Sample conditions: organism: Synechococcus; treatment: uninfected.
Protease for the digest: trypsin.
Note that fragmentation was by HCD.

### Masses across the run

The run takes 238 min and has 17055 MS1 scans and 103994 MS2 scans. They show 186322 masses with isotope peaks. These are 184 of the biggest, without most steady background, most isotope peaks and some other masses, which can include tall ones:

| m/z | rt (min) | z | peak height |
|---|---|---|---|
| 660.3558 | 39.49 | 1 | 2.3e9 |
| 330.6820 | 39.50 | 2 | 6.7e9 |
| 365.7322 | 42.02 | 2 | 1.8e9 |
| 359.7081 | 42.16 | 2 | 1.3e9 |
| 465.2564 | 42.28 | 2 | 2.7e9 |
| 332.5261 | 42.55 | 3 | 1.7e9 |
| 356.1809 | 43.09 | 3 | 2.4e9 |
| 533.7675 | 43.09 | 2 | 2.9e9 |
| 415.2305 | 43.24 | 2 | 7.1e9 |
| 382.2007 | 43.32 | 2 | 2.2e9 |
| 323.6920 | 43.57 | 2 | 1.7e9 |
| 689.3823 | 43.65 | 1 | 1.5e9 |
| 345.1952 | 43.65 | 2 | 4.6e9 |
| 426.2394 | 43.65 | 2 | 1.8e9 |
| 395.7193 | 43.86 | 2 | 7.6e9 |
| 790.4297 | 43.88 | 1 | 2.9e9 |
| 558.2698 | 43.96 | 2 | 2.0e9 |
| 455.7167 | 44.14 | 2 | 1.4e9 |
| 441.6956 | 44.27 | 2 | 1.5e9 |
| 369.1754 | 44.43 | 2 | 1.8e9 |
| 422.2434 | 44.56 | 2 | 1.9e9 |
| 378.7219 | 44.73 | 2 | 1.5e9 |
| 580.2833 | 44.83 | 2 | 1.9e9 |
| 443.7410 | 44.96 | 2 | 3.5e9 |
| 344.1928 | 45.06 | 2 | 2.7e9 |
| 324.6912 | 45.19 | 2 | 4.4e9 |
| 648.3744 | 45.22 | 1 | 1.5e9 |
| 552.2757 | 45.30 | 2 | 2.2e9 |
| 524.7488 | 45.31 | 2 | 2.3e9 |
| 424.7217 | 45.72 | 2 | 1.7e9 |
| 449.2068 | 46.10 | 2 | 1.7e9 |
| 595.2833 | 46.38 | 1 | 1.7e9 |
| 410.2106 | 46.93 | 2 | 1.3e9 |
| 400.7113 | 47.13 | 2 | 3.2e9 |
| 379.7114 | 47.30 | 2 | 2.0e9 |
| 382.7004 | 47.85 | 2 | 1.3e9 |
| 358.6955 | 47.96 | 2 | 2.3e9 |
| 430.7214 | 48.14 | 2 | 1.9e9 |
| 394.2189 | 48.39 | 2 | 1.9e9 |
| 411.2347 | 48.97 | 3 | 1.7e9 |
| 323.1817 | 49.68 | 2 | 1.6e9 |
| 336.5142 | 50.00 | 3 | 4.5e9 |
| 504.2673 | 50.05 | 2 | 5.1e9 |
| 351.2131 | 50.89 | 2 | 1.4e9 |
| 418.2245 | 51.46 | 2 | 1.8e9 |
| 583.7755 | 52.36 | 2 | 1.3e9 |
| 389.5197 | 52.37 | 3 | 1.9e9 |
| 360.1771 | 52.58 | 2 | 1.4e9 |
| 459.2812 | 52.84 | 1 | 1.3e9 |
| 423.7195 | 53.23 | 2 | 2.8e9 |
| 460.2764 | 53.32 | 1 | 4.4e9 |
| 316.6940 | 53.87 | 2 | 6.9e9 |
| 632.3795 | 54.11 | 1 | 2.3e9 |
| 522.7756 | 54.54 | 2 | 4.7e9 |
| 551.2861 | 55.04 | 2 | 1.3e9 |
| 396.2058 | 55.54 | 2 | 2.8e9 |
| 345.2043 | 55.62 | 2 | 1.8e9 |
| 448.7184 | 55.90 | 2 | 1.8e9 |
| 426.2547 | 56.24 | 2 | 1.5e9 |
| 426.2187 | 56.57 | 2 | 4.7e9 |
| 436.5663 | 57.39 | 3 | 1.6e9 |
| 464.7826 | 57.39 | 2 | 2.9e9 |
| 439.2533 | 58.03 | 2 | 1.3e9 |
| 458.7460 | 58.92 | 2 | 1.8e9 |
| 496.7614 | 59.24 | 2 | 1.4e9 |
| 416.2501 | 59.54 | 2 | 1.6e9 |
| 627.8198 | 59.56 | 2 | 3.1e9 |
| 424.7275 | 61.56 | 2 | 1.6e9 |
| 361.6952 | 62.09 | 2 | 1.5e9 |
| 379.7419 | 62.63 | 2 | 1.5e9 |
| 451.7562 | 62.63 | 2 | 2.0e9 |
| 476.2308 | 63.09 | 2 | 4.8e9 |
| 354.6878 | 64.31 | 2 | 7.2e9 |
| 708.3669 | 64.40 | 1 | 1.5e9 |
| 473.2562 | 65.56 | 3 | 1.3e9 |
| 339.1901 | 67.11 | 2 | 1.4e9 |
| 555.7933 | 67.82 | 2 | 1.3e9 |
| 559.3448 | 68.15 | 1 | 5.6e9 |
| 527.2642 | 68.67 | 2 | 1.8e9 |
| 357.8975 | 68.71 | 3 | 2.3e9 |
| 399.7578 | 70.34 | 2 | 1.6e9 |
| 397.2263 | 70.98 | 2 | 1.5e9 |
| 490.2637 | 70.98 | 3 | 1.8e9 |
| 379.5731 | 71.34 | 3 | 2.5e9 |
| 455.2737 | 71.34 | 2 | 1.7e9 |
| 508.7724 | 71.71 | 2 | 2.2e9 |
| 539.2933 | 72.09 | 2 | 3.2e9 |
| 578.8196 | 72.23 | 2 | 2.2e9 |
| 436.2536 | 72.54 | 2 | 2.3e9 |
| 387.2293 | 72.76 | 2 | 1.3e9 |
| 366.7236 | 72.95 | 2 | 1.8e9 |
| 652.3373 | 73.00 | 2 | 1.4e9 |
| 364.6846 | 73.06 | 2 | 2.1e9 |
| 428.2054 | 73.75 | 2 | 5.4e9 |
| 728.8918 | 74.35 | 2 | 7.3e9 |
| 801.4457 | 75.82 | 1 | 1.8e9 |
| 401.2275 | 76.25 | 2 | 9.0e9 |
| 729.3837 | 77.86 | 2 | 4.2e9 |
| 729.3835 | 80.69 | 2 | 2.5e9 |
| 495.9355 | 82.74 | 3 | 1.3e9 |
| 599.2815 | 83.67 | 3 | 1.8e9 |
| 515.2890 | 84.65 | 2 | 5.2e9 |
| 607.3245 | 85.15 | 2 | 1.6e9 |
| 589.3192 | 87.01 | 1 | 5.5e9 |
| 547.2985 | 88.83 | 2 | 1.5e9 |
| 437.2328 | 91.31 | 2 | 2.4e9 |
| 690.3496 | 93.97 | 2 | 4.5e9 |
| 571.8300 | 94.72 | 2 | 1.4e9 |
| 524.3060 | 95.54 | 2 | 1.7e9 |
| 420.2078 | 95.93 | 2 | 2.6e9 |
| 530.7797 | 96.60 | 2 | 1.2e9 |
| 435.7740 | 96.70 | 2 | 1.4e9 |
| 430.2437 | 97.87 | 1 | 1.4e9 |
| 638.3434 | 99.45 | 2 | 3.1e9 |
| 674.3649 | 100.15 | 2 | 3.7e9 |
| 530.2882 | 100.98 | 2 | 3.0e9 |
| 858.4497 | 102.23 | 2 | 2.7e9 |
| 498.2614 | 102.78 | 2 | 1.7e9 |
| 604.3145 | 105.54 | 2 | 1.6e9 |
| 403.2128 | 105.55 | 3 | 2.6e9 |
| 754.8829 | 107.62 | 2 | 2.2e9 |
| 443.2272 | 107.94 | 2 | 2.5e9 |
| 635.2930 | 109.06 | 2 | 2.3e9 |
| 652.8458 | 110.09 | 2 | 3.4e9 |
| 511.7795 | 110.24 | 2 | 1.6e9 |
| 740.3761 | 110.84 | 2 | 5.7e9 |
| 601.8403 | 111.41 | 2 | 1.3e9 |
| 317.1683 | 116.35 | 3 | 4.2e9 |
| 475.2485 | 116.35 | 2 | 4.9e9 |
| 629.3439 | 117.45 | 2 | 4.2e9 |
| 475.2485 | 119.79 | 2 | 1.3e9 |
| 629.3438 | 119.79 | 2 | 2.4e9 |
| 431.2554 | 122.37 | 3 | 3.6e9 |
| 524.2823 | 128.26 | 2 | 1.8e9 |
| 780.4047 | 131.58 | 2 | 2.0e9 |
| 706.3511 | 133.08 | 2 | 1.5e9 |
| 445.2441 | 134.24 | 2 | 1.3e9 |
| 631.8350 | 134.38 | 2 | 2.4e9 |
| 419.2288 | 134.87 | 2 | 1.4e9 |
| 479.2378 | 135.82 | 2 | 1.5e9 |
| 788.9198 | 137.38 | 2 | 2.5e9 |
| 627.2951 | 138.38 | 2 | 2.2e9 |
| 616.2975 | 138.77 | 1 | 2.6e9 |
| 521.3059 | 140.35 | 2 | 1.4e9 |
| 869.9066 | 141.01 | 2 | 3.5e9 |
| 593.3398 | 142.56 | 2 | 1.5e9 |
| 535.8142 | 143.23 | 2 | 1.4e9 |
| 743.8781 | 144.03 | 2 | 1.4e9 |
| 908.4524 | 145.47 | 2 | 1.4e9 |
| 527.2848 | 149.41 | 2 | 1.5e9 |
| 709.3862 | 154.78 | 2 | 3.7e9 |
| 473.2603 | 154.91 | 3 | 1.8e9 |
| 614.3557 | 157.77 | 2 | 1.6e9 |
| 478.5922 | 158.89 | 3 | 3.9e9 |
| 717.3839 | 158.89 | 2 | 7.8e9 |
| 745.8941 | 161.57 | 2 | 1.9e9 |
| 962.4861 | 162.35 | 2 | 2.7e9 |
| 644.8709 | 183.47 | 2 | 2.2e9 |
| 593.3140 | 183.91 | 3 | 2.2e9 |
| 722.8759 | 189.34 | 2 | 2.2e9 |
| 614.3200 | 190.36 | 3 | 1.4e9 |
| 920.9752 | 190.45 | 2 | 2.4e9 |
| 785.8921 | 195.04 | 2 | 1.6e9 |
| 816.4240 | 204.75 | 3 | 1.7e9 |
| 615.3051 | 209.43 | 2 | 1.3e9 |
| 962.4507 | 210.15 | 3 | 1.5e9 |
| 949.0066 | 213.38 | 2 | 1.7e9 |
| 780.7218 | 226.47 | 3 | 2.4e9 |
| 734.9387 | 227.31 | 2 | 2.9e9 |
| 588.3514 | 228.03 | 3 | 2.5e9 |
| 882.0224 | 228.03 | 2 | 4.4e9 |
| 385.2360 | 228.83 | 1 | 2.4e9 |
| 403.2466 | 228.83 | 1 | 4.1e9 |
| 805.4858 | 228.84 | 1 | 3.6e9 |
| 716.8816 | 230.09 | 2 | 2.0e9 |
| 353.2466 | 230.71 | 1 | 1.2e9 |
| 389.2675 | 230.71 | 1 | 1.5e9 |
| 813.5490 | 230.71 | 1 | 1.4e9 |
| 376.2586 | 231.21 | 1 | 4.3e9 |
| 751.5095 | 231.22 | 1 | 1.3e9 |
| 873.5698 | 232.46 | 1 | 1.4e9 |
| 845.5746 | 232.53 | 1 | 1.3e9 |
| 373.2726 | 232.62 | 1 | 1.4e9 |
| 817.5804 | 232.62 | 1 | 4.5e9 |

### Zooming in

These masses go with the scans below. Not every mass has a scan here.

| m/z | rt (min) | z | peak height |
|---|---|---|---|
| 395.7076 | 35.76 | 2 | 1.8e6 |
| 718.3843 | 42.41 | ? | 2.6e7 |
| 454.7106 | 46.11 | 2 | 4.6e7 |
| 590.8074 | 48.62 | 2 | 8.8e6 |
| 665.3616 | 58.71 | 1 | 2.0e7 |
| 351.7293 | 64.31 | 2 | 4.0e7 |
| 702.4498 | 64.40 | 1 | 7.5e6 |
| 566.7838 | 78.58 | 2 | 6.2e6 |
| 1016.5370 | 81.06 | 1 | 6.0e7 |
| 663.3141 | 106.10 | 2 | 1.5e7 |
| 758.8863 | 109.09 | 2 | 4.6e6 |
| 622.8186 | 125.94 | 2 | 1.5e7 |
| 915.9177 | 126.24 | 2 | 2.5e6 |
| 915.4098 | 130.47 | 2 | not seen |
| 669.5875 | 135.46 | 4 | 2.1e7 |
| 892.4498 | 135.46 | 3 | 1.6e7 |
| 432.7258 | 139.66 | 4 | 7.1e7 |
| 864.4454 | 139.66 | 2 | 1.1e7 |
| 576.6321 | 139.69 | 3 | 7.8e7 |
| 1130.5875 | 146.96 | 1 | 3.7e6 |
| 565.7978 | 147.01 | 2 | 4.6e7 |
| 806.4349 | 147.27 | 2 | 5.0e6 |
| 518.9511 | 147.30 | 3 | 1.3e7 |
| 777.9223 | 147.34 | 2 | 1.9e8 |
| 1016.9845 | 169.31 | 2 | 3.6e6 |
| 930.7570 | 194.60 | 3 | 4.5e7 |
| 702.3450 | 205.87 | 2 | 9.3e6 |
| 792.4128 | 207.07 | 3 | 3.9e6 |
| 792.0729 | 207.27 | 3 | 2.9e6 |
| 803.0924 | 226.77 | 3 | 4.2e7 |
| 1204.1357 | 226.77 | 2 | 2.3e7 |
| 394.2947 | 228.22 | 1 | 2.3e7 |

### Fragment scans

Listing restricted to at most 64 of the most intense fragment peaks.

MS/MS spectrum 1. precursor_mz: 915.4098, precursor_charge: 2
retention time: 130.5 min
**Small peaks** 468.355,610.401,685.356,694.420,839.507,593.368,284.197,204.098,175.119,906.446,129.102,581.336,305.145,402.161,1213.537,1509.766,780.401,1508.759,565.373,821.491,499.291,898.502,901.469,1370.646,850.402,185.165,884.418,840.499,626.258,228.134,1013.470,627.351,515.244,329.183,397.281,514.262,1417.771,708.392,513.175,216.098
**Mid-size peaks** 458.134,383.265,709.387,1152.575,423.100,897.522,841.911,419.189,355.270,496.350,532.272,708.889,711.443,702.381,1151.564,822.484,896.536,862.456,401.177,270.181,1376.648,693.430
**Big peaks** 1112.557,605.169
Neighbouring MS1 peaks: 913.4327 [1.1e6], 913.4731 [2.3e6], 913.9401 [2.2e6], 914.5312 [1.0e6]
Sequences that fit: {"(-17.03)-QAC(+57.02)DM(+15.99)IPGGPTENLEAK": "90%"}
Annotated peaks:
* 1112.557 = y11
* 605.169 = b5
* 458.134 = b4
* 423.100 = int(C(+57.02)DM(+15.99))
* 685.356 = y6-H2O
* 129.102 = y1-H2O
* 901.469 = y8
* 329.183 = y3-H2O

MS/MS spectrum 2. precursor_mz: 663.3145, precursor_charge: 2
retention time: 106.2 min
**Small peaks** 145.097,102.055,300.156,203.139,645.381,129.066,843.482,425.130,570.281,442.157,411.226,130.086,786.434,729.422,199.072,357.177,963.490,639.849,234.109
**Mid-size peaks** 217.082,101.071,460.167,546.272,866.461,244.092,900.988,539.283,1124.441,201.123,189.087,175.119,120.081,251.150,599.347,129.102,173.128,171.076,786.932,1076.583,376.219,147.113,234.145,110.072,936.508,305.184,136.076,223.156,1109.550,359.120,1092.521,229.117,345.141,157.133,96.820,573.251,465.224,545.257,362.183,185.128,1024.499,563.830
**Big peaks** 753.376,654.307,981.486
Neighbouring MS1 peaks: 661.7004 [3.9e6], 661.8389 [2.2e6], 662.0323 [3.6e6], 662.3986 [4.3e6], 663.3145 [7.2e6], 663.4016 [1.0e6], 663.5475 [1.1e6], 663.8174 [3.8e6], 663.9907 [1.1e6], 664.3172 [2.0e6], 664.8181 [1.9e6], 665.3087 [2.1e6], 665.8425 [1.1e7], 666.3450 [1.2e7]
Sequences that fit: {"TDQDIVDYAASK": "99%"}
Annotated peaks:
* 753.376 = y7
* 654.307 = y6
* 981.486 = y9
* 217.082 = b2
* 101.071 = Imm-Q
* 460.167 = b4
* 546.272 = y10-H2O^2+
* 866.461 = y8
* 244.092 = int(DQ)
* 539.283 = y5
* 201.123 = int(DI-CO)
* 189.087 = a2
* 129.102 = y1-H2O
* 376.219 = y4
* 147.113 = y1
* 234.145 = y2
* 305.184 = y3
* 136.076 = Imm-Y
* 1109.550 = y10
* 359.120 = int(DQD)
* 1092.521 = y10-NH3
* 229.117 = int(DI)
* 345.141 = b3
* 573.251 = b5
* 545.257 = a5
* 442.157 = b4-H2O
* 130.086 = y1-NH3
* 199.072 = b2-H2O
* 357.177 = int(QDI)

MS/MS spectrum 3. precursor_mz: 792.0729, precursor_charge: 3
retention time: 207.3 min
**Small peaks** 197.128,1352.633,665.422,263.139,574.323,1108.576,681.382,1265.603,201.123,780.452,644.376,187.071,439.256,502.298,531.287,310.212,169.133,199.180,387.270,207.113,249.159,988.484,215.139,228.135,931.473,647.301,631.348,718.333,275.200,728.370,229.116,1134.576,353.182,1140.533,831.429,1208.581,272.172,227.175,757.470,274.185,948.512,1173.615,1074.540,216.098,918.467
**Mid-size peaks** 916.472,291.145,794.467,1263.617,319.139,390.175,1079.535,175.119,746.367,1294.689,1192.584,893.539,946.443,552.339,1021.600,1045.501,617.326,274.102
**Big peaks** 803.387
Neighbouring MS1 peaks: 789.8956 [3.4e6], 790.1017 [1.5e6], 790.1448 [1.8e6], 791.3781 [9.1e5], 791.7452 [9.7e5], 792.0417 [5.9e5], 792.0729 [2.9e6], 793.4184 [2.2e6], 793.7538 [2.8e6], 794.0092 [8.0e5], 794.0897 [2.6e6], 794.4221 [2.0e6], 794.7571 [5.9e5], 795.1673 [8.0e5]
Sequences that fit: {"IPVELIEVQSGEYLGEDDIVR at M+1": "80%", "IPVELIEVQ(+0.98)SGEYLGEDDIVR": "10%"}
Annotated peaks (top candidate):
* 803.387 = y7
* 916.472 = y8
* 794.467 = b7
* 1079.535 = y9
* 175.119 = y1
* 746.367 = y6
* 1294.689 = b12
* 893.539 = b8
* 552.339 = b5
* 1021.600 = b9
* 617.326 = y5
* 274.102 = int(SGE)
* 197.128 = int(PV)
* 1352.633 = y12
* 665.422 = b6
* 681.382 = int(PVELIE)
* 1265.603 = y11
* 201.123 = int(VE-CO)
* 187.071 = int(GE)
* 439.256 = b4
* 502.298 = y4
* 310.212 = b3
* 169.133 = int(PV-CO)
* 199.180 = int(LI-CO)
* 387.270 = y3
* 228.135 = int(VQ)
* 229.116 = int(VE)
* 1208.581 = y10
* 227.175 = int(LI)
* 274.185 = y2
* 216.098 = int(QS)

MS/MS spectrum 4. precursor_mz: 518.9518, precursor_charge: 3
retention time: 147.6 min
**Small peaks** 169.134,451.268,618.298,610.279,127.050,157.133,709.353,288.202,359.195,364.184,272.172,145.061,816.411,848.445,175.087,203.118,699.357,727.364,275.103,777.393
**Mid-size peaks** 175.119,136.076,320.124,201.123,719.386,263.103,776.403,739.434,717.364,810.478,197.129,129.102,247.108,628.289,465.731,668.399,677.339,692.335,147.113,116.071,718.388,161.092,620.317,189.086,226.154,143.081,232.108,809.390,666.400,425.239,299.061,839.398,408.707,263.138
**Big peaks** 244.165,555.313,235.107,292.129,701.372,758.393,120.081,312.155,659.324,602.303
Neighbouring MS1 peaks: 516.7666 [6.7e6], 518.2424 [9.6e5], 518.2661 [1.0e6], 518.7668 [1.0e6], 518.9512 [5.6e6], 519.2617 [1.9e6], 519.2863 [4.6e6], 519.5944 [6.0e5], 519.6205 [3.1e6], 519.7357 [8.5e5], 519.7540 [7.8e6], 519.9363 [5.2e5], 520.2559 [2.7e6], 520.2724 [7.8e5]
Sequences that fit: {"STGADLTVAALPVDPK": "99%"}
Annotated peaks:
* 244.165 = y2
* 555.313 = y5
* 312.155 = int(PVD)
* 739.434 = y7
* 810.478 = y8
* 129.102 = y1-H2O
* 628.289 = b7-H2O
* 668.399 = y6
* 147.113 = y1
* 161.092 = a2
* 189.086 = b2
* 226.154 = y2-H2O
* 425.239 = int(LPVD)
* 359.195 = y3
* 816.411 = b9
* 727.364 = b8-H2O

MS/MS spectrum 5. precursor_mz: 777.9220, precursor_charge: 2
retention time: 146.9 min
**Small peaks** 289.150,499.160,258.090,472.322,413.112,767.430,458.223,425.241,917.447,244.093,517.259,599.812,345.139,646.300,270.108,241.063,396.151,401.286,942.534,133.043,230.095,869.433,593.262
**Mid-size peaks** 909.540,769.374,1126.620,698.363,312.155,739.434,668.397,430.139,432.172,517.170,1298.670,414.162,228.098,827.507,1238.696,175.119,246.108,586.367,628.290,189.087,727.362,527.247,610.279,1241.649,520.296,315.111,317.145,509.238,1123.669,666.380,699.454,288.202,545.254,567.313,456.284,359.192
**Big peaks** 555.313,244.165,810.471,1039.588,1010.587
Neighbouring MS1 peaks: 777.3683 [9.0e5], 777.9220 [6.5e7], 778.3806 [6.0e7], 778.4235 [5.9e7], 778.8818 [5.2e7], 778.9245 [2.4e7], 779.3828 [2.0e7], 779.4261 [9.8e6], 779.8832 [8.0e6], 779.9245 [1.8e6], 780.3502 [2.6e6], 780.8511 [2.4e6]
Same neutral mass as scan 4, in a different charge state. Shared peaks include scan 4's b2, y2, y3, y5, y6, y7 and y8.
Sequences that fit: {"STGADLTVAALPVDPK": "99%"}
Annotated peaks:
* 555.313 = y5
* 244.165 = y2
* 810.471 = y8
* 1010.587 = y10
* 909.540 = y9
* 312.155 = int(PVD)
* 739.434 = y7
* 668.397 = y6
* 432.172 = b5
* 414.162 = b5-H2O
* 228.098 = b3-H2O
* 1238.696 = y12
* 246.108 = b3
* 628.290 = b7-H2O
* 189.087 = b2
* 727.362 = b8-H2O
* 527.247 = b6-H2O
* 317.145 = b4
* 1123.669 = y11
* 545.254 = b6
* 359.192 = y3
* 289.150 = a4
* 425.241 = int(LPVD)
* 244.093 = int(GAD)
* 517.259 = a6
* 345.139 = int(TGAD)
* 646.300 = b7
* 869.433 = b10-H2O
Probable second peptide in the scan: C(+57.02)PGDSPDQLNALIR, charge 2, m/z 778.38; its peaks: y1 175.119, b2 258.090, y2 288.202, b3 315.111, y3 401.286, b4 430.139, y4 472.322, b5 517.170, y5 586.367, y6 699.454, y7 827.507, y8 942.534, y9 1039.588, y10 1126.620, y11 1241.649, y12 1298.670

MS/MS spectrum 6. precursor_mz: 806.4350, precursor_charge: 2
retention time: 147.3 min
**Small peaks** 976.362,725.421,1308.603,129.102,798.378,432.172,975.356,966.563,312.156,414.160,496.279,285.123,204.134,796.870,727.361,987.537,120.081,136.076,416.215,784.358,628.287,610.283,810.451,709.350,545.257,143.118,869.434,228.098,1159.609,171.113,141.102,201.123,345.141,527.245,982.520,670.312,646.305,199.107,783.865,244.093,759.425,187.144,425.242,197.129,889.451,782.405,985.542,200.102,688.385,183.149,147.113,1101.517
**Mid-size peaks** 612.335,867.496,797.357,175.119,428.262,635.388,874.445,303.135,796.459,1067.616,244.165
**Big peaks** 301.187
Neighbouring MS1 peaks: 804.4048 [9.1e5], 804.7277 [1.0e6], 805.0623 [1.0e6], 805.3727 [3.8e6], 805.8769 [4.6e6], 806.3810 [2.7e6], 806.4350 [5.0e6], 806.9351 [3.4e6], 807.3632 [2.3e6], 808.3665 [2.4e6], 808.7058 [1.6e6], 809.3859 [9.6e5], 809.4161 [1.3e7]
Sequences that fit: {"STGADLTVAALPVDPK(+57.02)": "35%", "STGADLTVAALPVD(+57.02)PK": "25%"}
Annotated peaks (top candidate):
* 301.187 = y2
* 612.335 = y5
* 867.496 = y8
* 796.459 = y7
* 1067.616 = y10
* 725.421 = y6
* 432.172 = b5
* 966.563 = y9
* 312.156 = int(PVD)
* 414.160 = b5-H2O
* 204.134 = y1
* 727.361 = b8-H2O
* 416.215 = y3
* 545.257 = b6
* 143.118 = int(VA-CO)
* 869.434 = b10-H2O
* 228.098 = b3-H2O
* 171.113 = int(VA)
* 201.123 = int(TV)
* 345.141 = int(TGAD)
* 527.245 = b6-H2O
* 982.520 = b11-H2O
* 646.305 = b7
* 244.093 = int(GAD)
* 425.242 = y8-H2O^2+
* 197.129 = int(PV)

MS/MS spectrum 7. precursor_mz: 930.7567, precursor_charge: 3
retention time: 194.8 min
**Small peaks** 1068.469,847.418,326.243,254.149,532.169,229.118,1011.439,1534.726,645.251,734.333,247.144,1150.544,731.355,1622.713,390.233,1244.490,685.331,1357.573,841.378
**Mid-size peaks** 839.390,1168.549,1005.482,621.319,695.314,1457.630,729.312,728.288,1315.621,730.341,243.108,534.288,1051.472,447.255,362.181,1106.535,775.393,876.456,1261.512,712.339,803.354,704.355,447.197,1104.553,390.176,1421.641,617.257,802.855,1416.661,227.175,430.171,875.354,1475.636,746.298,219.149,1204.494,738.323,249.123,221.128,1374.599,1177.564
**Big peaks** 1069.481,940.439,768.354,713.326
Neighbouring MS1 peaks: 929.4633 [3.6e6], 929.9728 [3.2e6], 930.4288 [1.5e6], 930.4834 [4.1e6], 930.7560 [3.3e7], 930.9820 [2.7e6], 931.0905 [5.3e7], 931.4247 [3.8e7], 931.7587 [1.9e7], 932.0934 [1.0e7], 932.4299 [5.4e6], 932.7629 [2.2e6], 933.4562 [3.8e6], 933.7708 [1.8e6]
Sequences that fit: not identified

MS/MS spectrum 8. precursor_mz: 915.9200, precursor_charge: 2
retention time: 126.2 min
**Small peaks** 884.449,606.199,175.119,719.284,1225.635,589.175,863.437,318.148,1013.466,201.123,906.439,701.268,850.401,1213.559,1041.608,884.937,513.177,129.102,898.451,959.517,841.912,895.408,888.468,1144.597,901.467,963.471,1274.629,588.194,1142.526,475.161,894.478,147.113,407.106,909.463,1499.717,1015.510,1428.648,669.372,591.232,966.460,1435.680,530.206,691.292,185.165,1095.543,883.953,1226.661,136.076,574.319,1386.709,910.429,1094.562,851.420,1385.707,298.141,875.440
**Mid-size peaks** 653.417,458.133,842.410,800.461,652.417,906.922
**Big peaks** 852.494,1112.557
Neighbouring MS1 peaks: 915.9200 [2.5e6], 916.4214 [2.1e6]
Against scan 1, the neutral mass is about 1.02 Da heavier. Recurring here: scan 1's y8 and y11. Moved by the same mass: that scan's b5 to 606.199.
Sequences that fit: {"QAC(+57.02)DMIPGGPTENLEAK": "90%"}
Annotated peaks:
* 1112.557 = y11
* 458.133 = b4-NH3
* 906.922 = p-H2O^2+
* 606.199 = b5
* 719.284 = b6
* 1225.635 = y12
* 589.175 = b5-NH3
* 201.123 = y2-NH3
* 701.268 = b6-H2O
* 129.102 = y1-H2O
* 901.467 = y8
* 588.194 = b5-H2O
* 475.161 = b4
* 147.113 = y1
* 407.106 = int(C(+57.02)DM)
* 1015.510 = y10
* 691.292 = a6
* 1095.543 = y11-NH3
* 574.319 = y5
* 1094.562 = y11-H2O

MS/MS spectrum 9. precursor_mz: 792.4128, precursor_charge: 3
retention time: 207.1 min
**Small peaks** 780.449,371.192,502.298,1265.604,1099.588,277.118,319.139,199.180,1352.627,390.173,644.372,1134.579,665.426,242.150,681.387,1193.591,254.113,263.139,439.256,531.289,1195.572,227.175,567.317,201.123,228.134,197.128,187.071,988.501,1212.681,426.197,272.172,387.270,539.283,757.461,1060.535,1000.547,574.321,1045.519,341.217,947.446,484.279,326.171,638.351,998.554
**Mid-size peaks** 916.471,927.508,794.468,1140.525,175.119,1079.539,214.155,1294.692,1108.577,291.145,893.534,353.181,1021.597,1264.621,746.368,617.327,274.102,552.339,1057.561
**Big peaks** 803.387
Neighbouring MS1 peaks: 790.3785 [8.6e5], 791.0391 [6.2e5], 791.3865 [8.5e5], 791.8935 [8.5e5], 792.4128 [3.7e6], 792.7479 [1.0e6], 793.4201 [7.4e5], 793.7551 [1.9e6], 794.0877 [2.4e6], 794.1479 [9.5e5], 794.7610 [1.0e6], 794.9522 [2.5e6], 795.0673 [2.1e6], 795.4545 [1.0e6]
Sequences that fit: {"IPVELIEVQSGEYLGEDDIVR at M+2": "99%"}
Annotated peaks:
* 803.387 = y7
* 916.471 = y8
* 794.468 = b7
* 175.119 = y1
* 1079.539 = y9
* 1294.692 = b12
* 893.534 = b8
* 1021.597 = b9
* 746.368 = y6
* 617.327 = y5
* 274.102 = int(SGE)
* 552.339 = b5
* 502.298 = y4
* 1265.604 = y11
* 199.180 = int(LI-CO)
* 1352.627 = y12
* 665.426 = b6
* 439.256 = b4
* 227.175 = int(LI)
* 228.134 = int(VQ)
* 197.128 = int(PV)
* 187.071 = int(GE)
* 387.270 = y3
* 326.171 = int(PVE)

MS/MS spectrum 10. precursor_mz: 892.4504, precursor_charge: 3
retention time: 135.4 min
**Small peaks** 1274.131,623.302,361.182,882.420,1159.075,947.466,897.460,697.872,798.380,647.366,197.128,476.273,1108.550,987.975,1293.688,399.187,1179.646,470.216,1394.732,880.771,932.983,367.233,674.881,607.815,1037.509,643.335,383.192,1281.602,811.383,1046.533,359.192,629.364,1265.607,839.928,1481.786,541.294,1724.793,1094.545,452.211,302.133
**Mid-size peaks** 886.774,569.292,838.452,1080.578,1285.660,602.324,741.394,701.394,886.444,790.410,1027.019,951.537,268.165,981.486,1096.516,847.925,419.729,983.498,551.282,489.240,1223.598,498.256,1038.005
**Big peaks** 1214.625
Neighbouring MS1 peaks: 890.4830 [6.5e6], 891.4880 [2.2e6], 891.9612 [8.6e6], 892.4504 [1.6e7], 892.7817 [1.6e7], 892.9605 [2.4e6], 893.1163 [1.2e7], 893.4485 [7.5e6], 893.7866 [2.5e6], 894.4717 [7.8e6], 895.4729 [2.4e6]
Sequences that fit: {"KTETYSTAVDGQTNVEIHVLQGER": "99%"}
Annotated peaks:
* 886.774 = p-NH3^3+
* 838.452 = y7
* 1080.578 = y9
* 602.324 = y5
* 701.394 = y6
* 886.444 = p-H2O^3+
* 790.410 = y14^2+
* 1027.019 = y19^2+
* 951.537 = y8
* 981.486 = b9
* 1096.516 = b10
* 847.925 = y15^2+
* 419.729 = y7^2+
* 983.498 = y18^2+
* 489.240 = y4
* 1223.598 = y22^2+
* 1038.005 = b19^2+ iso1
* 623.302 = b5
* 361.182 = y3
* 882.420 = b8
* 1159.075 = y21^2+
* 897.460 = y16^2+
* 697.872 = y12^2+
* 798.380 = b15^2+
* 476.273 = y8^2+
* 1108.550 = y20^2+
* 987.975 = b18^2+
* 1293.688 = y11
* 1179.646 = y10
* 1394.732 = y12
* 932.983 = y17^2+
* 1037.509 = b19^2+
* 1281.602 = b12
* 811.383 = b7
* 359.192 = b3
* 1265.607 = y23-NH3^2+
* 1724.793 = b16
Probable second peptide in the scan: VSDPVAPAVEEETGAAIK, charge 2, m/z 891.96; its peaks: b3 302.133, b4 399.187, b5 498.256, b6 569.292, y9 947.466, y10 1046.533, y12 1214.625, y13 1285.660, y15 1481.786

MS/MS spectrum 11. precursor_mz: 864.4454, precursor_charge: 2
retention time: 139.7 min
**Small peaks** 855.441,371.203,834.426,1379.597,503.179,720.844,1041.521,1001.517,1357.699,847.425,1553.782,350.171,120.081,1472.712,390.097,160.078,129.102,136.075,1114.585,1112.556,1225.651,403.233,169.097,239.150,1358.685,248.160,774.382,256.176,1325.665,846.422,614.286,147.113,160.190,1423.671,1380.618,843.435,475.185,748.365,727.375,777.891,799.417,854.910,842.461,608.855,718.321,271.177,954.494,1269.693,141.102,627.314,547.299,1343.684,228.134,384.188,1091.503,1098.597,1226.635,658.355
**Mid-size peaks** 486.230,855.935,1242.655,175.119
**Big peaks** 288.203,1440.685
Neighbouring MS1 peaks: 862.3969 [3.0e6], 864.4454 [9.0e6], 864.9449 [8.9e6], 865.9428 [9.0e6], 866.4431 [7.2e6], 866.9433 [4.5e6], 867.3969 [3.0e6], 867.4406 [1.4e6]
Sequences that fit: {"VRDDQLGGIFSHDIR": "99%"}
Annotated peaks:
* 288.203 = y2
* 1440.685 = b13
* 486.230 = b4
* 855.935 = p-NH3^2+
* 1242.655 = y11
* 175.119 = y1
* 855.441 = p-H2O^2+
* 371.203 = b3
* 720.844 = b13^2+
* 1001.517 = y9
* 1357.699 = y12
* 1553.782 = b14
* 120.081 = Imm-F
* 1472.712 = y13
* 1114.585 = y10
* 1225.651 = y11-NH3
* 403.233 = y3
* 239.150 = b2-NH3
* 774.382 = y6
* 256.176 = b2
* 1325.665 = b12
* 614.286 = b5
* 1423.671 = b13-NH3
* 727.375 = b6
* 271.177 = y2-NH3
* 954.494 = b9
* 627.314 = y5
* 228.134 = int(LGG)
* 384.188 = b7-NH3^2+

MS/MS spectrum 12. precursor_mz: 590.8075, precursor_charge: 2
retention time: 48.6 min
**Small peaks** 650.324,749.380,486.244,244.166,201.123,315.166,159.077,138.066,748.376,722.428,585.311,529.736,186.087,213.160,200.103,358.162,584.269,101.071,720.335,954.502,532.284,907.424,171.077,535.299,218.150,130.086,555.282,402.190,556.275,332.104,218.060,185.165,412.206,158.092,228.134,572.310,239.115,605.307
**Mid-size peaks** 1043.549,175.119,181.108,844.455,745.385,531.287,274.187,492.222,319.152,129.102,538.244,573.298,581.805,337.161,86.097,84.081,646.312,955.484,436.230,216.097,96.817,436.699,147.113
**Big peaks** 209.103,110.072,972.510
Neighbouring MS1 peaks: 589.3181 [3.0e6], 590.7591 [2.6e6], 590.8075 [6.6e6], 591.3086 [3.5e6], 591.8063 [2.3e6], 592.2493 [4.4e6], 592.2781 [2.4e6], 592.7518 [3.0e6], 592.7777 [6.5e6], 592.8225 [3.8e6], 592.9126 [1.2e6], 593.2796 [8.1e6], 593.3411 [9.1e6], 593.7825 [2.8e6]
Sequences that fit: {"HAQVVDQEVR": "99%"}
Annotated peaks:
* 209.103 = b2
* 110.072 = Imm-H
* 972.510 = y8
* 1043.549 = y9
* 175.119 = y1
* 181.108 = a2
* 844.455 = y7
* 745.385 = y6
* 531.287 = y4
* 274.187 = y2
* 319.152 = b3-H2O
* 581.805 = p-H2O^2+
* 337.161 = b3
* 646.312 = y5
* 955.484 = y8-NH3
* 436.230 = b4
* 650.324 = b6
* 200.103 = int(AQ)
* 101.071 = Imm-Q
* 954.502 = y8-H2O
* 907.424 = b8
* 535.299 = b5
* 158.092 = y1-NH3
* 228.134 = int(QV)

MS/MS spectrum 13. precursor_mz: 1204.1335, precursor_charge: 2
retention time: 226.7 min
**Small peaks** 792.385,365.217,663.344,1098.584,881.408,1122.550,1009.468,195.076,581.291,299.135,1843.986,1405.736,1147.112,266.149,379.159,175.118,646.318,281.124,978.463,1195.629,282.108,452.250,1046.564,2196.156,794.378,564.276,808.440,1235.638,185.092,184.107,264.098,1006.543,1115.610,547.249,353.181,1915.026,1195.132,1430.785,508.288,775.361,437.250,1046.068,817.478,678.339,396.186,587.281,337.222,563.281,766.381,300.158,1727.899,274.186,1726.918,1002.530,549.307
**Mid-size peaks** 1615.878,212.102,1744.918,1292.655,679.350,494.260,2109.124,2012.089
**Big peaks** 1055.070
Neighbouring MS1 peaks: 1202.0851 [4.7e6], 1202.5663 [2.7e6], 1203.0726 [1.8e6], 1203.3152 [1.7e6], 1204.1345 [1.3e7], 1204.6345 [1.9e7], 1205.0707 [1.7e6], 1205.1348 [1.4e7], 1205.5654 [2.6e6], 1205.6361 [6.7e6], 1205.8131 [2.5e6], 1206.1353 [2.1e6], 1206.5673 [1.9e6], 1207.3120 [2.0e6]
Sequences that fit: {"NPSPPAVEPLLGLLQSDGNAYVR": "99%"}
Annotated peaks:
* 1055.070 = y20^2+
* 1615.878 = y15
* 212.102 = b2
* 1744.918 = y16
* 1292.655 = y12
* 679.350 = y6
* 494.260 = int(PPAVE)
* 2109.124 = y20
* 2012.089 = y19
* 792.385 = b8
* 365.217 = int(PPAV)
* 663.344 = b7
* 1098.584 = y21^2+
* 881.408 = y8
* 1122.550 = y10
* 1009.468 = y9
* 195.076 = b2-NH3
* 299.135 = b3
* 1843.986 = y17
* 1405.736 = y13
* 1147.112 = y22^2+
* 266.149 = int(PPA)
* 379.159 = b4-NH3
* 175.118 = y1
* 646.318 = b7-NH3
* 281.124 = b3-H2O
* 1195.629 = p-NH3^2+
* 282.108 = b3-NH3
* 1046.564 = y20-NH3^2+
* 2196.156 = y21
* 794.378 = y7
* 564.276 = b6
* 808.440 = y15^2+
* 1235.638 = y11
* 185.092 = int(PS)
* 184.107 = a2
* 1006.543 = y19^2+
* 1115.610 = b11
* 547.249 = b6-NH3
* 353.181 = int(SPPA)
* 1915.026 = y18
* 1195.132 = p-H2O^2+
* 508.288 = y4
* 775.361 = b8-NH3
* 437.250 = y3
* 1046.068 = y20-H2O^2+
* 396.186 = b4
* 1727.899 = y16-NH3
* 274.186 = y2
* 1726.918 = y16-H2O
* 1002.530 = b10

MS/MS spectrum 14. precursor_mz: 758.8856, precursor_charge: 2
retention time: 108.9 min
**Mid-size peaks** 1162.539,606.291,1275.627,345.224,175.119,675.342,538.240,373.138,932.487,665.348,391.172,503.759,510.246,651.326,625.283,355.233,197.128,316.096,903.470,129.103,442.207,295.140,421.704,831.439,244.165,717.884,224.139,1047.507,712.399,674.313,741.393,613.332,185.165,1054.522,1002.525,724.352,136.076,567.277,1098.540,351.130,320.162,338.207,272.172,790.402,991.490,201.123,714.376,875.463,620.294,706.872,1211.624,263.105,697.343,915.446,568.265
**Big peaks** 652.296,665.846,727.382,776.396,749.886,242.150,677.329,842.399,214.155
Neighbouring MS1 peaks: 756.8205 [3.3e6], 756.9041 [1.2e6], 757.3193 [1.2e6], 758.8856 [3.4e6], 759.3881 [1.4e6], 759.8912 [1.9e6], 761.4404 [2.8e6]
Sequences that fit: {"QLIDDGVVAGGM(+15.99)TPK": "99%"}
Annotated peaks:
* 776.396 = y8
* 749.886 = p-H2O^2+
* 242.150 = b2
* 677.329 = y7
* 214.155 = a2
* 1162.539 = y12
* 606.291 = y6
* 1275.627 = y13
* 932.487 = y10
* 625.283 = b6-NH3
* 355.233 = b3
* 129.103 = y1-H2O
* 244.165 = y2
* 224.139 = b2-H2O
* 1047.507 = y11
* 712.399 = y8-CH4SO
* 613.332 = y7-CH4SO
* 724.352 = b7-NH3
* 567.277 = b5-H2O
* 1098.540 = y12-CH4SO
* 338.207 = b3-NH3
* 875.463 = y9
* 1211.624 = y13-CH4SO
* 568.265 = b5-NH3

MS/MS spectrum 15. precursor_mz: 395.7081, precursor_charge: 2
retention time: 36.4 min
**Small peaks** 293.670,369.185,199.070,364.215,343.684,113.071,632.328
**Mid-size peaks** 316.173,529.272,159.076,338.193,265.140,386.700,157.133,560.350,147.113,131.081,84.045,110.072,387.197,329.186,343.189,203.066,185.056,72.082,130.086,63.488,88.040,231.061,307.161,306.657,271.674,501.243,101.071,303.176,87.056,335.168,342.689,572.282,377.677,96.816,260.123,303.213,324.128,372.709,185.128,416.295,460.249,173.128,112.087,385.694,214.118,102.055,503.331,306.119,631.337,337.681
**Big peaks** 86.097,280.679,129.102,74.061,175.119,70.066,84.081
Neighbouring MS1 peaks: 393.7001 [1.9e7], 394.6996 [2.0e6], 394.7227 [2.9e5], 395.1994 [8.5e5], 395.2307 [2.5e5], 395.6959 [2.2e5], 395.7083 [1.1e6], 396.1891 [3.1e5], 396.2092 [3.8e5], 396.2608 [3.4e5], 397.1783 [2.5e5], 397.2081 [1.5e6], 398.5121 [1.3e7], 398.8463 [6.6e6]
Sequences that fit: {"DDGSIKR": "99%"}
Annotated peaks:
* 86.097 = Imm-L/I
* 280.679 = y5^2+
* 175.119 = y1
* 84.081 = Imm-K-NH3
* 338.193 = y6^2+
* 386.700 = p-H2O^2+
* 560.350 = y5
* 387.197 = p-NH3^2+
* 329.186 = y6-H2O^2+
* 203.066 = a2
* 88.040 = a1
* 231.061 = b2
* 271.674 = y5-H2O^2+
* 303.213 = y2
* 416.295 = y3
* 112.087 = Imm-R-NH3
* 503.331 = y4

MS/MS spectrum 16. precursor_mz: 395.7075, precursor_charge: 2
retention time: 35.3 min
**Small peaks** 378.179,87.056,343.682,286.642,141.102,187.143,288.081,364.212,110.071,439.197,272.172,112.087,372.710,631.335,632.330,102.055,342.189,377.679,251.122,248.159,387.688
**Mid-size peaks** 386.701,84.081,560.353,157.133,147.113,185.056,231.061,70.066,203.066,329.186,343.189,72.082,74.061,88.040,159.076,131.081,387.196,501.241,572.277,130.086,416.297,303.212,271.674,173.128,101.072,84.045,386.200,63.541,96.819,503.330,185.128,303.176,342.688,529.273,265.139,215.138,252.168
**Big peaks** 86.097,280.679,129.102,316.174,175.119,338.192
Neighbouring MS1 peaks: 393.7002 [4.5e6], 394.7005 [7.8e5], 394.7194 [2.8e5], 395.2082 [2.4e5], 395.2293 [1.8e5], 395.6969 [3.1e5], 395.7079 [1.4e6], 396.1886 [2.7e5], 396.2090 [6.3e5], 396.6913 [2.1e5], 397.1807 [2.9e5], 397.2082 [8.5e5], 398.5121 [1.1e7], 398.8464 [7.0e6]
The same precursor as scan 15. Shared peaks include scan 15's b2, y1, y2, y3, y4, y5, y5^2+ and y6^2+.
Sequences that fit: {"DDGSIKR": "99%"}
Annotated peaks:
* 86.097 = Imm-L/I
* 280.679 = y5^2+
* 175.119 = y1
* 338.192 = y6^2+
* 386.701 = p-H2O^2+
* 84.081 = Imm-K-NH3
* 560.353 = y5
* 231.061 = b2
* 203.066 = a2
* 329.186 = y6-H2O^2+
* 88.040 = a1
* 387.196 = p-NH3^2+
* 416.297 = y3
* 303.212 = y2
* 271.674 = y5-H2O^2+
* 503.330 = y4
* 252.168 = y4^2+
* 288.081 = b3
* 112.087 = Imm-R-NH3

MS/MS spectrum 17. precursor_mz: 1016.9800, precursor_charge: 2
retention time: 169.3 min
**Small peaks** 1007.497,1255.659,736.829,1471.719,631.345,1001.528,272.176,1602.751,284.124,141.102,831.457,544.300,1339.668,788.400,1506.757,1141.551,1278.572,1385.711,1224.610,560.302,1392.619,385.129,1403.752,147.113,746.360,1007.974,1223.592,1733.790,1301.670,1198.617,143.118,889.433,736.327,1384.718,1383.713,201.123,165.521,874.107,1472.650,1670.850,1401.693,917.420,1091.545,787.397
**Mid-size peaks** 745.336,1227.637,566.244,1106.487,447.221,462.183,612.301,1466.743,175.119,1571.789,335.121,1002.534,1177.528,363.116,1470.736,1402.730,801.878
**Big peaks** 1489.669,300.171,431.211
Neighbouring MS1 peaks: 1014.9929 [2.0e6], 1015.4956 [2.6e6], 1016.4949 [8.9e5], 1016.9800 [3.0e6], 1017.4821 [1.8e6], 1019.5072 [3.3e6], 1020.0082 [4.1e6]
Sequences that fit: {"IWMLPNTAGC(+57.02)TNAEEAVR": "99%"}
Annotated peaks:
* 1489.669 = y14
* 300.171 = b2
* 431.211 = b3
* 745.336 = y14^2+
* 1106.487 = y10
* 175.119 = y1
* 1177.528 = y11
* 801.878 = y15^2+
* 736.829 = y14-NH3^2+
* 272.176 = a2
* 1602.751 = y15
* 544.300 = b4
* 1278.572 = y12
* 1392.619 = y13
* 1007.974 = p-H2O^2+
* 1733.790 = y16
* 889.433 = y8
* 736.327 = y14-H2O^2+
* 1472.650 = y14-NH3

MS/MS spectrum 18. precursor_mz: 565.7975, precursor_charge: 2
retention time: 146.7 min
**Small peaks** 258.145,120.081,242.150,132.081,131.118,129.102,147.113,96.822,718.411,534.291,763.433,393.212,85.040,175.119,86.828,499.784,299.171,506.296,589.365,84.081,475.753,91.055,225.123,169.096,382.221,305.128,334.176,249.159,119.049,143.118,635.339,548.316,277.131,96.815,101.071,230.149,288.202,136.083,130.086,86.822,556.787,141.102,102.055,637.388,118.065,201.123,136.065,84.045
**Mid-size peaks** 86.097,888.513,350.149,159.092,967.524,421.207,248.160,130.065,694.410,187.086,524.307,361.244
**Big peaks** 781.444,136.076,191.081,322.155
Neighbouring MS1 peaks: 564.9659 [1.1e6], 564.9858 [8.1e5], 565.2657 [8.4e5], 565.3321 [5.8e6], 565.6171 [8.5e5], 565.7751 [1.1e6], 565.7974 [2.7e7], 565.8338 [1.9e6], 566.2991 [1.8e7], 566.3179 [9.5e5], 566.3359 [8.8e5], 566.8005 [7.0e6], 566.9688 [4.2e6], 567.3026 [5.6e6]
Sequences that fit: {"YWSGLYITK": "99%"}
Annotated peaks:
* 781.444 = y7
* 136.076 = Imm-Y
* 322.155 = a2
* 86.097 = Imm-L/I
* 350.149 = b2
* 159.092 = Imm-W
* 967.524 = y8
* 421.207 = int(SGLY)
* 248.160 = y2
* 694.410 = y6
* 524.307 = y4
* 361.244 = y3
* 258.145 = int(SGL)
* 129.102 = y1-H2O
* 147.113 = y1
* 763.433 = y7-H2O
* 506.296 = y4-H2O
* 84.081 = Imm-K-NH3
* 475.753 = y8-NH3^2+
* 382.221 = y7-H2O^2+
* 334.176 = int(GLY)
* 230.149 = y2-H2O
* 130.086 = y1-NH3
* 556.787 = p-H2O^2+
* 637.388 = y5

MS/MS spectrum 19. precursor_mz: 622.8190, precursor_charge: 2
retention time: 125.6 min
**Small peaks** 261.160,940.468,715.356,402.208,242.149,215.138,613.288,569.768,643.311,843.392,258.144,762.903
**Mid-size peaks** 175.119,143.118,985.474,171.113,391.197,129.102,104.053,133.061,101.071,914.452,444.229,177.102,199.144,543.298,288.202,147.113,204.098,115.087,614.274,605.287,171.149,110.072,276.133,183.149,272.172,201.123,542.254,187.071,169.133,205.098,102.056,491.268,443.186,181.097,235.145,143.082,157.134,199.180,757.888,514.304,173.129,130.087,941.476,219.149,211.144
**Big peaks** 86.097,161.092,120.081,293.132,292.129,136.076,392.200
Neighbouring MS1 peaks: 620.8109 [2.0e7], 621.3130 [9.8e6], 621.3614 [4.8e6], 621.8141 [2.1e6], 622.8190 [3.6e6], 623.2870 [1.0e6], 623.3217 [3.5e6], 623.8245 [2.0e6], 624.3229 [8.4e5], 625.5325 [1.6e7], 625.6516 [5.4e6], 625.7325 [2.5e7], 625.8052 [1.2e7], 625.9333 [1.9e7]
Sequences that fit: {"AAMGLVDQQAVAA": "99%"}
Annotated peaks:
* 86.097 = Imm-L/I
* 161.092 = y2
* 985.474 = b10
* 104.053 = Imm-M
* 101.071 = Imm-Q
* 914.452 = b9
* 444.229 = b5
* 543.298 = b6
* 115.087 = a2
* 143.082 = b2
* 242.149 = y3-H2O

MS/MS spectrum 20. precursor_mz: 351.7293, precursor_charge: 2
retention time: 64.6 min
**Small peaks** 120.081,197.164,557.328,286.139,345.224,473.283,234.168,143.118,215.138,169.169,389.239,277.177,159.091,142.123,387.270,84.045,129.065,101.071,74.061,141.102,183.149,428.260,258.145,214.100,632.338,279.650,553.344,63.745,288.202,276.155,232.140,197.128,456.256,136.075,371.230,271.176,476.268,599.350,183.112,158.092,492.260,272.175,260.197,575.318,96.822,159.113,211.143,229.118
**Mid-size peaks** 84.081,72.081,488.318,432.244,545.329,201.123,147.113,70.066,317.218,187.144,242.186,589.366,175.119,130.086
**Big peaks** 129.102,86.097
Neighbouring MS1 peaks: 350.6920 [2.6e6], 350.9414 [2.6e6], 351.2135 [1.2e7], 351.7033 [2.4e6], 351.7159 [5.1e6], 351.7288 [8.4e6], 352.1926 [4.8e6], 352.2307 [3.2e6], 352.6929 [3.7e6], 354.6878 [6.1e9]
Sequences that fit: {"LSGKGLK": "90%"}
Annotated peaks:
* 129.102 = y1-H2O
* 86.097 = Imm-L/I
* 84.081 = Imm-K-NH3
* 201.123 = b2
* 147.113 = y1
* 317.218 = y3
* 242.186 = y2-H2O
* 589.366 = y6
* 130.086 = y1-NH3
* 258.145 = b3
* 183.112 = b2-H2O
* 260.197 = y2

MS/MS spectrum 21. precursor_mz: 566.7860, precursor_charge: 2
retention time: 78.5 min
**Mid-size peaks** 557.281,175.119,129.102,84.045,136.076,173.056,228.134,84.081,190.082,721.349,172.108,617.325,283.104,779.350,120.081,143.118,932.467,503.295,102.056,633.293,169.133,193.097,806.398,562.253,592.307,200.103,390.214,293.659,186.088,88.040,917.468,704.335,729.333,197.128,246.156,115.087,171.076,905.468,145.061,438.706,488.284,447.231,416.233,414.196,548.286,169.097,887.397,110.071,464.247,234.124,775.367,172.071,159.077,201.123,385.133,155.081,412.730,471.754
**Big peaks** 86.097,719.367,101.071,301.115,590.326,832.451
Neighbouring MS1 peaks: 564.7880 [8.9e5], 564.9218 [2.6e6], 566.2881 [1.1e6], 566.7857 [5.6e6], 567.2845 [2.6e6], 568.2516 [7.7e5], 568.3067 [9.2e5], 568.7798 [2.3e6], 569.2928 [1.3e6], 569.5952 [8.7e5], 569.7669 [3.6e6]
Sequences that fit: {"DGQLESLNTR": "99%"}
Annotated peaks:
* 86.097 = Imm-L/I
* 719.367 = y6
* 101.071 = Imm-Q
* 301.115 = b3
* 590.326 = y5
* 832.451 = y7
* 175.119 = y1
* 84.045 = Imm-E-H2O
* 173.056 = b2
* 283.104 = b3-H2O
* 503.295 = y4
* 102.056 = Imm-E
* 88.040 = a1
* 145.061 = a2
* 414.196 = b4
* 471.754 = y8-H2O^2+

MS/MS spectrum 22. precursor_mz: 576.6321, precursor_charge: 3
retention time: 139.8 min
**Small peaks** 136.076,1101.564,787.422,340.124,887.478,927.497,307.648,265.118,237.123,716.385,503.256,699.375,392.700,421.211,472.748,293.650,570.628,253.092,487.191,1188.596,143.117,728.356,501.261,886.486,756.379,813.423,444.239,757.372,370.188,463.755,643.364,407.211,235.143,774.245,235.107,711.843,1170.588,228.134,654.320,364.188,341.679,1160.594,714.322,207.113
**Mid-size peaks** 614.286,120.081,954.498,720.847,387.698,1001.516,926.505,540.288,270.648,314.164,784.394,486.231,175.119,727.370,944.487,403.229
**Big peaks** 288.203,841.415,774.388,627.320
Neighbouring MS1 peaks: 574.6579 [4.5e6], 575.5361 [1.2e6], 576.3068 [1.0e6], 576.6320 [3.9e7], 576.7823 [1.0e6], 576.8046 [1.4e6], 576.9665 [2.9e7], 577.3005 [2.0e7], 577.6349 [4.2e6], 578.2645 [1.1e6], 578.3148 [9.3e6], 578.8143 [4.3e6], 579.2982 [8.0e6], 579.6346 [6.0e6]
The same neutral mass as scan 11, in a different charge state and at about the same time. The peaks in common include that scan's b9, b13^2+, y1, y2, y3, y5, y6 and y9.
Sequences that fit: {"VRDDQLGGIFSHDIR": "99%"}
Annotated peaks:
* 288.203 = y2
* 841.415 = b8
* 774.388 = y6
* 627.320 = y5
* 614.286 = b5
* 120.081 = b2-NH3^2+
* 954.498 = b9
* 720.847 = b13^2+
* 387.698 = y6^2+
* 1001.516 = y9
* 926.505 = a9
* 540.288 = y4
* 270.648 = y4^2+
* 314.164 = y5^2+
* 784.394 = b7
* 486.231 = b4
* 175.119 = y1
* 727.370 = b6
* 944.487 = y8
* 403.229 = y3
* 1101.564 = b10
* 340.124 = int(SHD)
* 887.478 = y7
* 307.648 = b5^2+
* 699.375 = a6
* 392.700 = b7^2+
* 421.211 = b8^2+
* 472.748 = y8^2+
* 570.628 = p-H2O^3+
* 253.092 = int(HD)
* 487.191 = int(FSHD)
* 1188.596 = b11
* 501.261 = y9^2+
* 756.379 = y6-H2O
* 813.423 = a8
* 444.239 = y7^2+
* 235.107 = b4-NH3^2+
* 711.843 = b13-H2O^2+
* 1170.588 = b11-H2O
* 228.134 = int(LGG)
* 364.188 = b6^2+

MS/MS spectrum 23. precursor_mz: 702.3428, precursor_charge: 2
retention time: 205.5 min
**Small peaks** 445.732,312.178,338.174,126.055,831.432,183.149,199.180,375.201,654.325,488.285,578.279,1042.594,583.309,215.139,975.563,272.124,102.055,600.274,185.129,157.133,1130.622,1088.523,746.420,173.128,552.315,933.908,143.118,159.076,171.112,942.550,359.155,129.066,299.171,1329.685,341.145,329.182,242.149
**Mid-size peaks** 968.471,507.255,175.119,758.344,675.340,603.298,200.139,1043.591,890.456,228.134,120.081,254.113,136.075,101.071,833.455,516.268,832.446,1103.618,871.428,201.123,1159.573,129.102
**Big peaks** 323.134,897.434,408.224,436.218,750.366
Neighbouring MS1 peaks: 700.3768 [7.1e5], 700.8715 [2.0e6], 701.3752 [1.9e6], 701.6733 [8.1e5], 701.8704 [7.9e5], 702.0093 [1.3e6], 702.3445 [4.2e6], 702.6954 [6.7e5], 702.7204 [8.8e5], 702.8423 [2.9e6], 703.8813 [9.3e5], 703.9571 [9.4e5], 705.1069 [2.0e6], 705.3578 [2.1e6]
Sequences that fit: {"(-17.03)-QPNLAFFSGFHR": "99%"}
Annotated peaks:
* 323.134 = b3
* 897.434 = y7
* 408.224 = a4
* 436.218 = b4
* 750.366 = y6
* 968.471 = y8
* 507.255 = b5
* 175.119 = y1
* 603.298 = y5
* 200.139 = int(NL-CO)
* 228.134 = int(NL)
* 120.081 = Imm-F
* 101.071 = Imm-Q
* 516.268 = y4
* 312.178 = y2
* 654.325 = b6
* 185.129 = int(LA)
* 157.133 = int(LA-CO)
* 299.171 = int(NLA)

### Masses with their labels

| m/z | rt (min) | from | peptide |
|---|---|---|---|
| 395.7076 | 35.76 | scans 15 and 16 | DDGSIKR |
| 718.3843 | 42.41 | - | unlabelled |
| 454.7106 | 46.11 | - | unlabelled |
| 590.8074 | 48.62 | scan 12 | HAQVVDQEVR |
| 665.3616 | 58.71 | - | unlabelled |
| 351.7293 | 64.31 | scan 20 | LSGKGLK |
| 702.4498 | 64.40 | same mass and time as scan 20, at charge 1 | LSGKGLK |
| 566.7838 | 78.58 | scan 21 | DGQLESLNTR |
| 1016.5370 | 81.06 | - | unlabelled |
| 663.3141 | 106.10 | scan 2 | TDQDIVDYAASK |
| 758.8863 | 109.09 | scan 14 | QLIDDGVVAGGM(+15.99)TPK |
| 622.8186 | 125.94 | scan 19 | AAMGLVDQQAVAA |
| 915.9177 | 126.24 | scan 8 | QAC(+57.02)DMIPGGPTENLEAK |
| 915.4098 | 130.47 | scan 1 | (-17.03)-QAC(+57.02)DM(+15.99)IPGGPTENLEAK |
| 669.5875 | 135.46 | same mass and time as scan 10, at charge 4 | KTETYSTAVDGQTNVEIHVLQGER |
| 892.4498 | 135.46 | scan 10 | KTETYSTAVDGQTNVEIHVLQGER |
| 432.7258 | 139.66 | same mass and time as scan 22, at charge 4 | VRDDQLGGIFSHDIR |
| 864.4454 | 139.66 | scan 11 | VRDDQLGGIFSHDIR |
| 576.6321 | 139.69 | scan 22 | VRDDQLGGIFSHDIR |
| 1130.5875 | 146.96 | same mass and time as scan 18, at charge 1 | YWSGLYITK |
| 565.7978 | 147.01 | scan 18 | YWSGLYITK |
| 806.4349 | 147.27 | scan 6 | STGADLTVAALPVDPK(+57.02) (only a guess) |
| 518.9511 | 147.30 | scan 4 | STGADLTVAALPVDPK |
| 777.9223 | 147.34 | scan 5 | STGADLTVAALPVDPK |
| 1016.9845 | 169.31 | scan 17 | IWMLPNTAGC(+57.02)TNAEEAVR |
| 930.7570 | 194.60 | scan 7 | unlabelled |
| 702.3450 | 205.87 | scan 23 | (-17.03)-QPNLAFFSGFHR |
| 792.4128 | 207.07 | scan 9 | IPVELIEVQSGEYLGEDDIVR at M+2 |
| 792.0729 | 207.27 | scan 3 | IPVELIEVQSGEYLGEDDIVR at M+1 (uncertain) |
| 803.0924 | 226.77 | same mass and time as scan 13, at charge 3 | NPSPPAVEPLLGLLQSDGNAYVR |
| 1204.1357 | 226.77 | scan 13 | NPSPPAVEPLLGLLQSDGNAYVR |
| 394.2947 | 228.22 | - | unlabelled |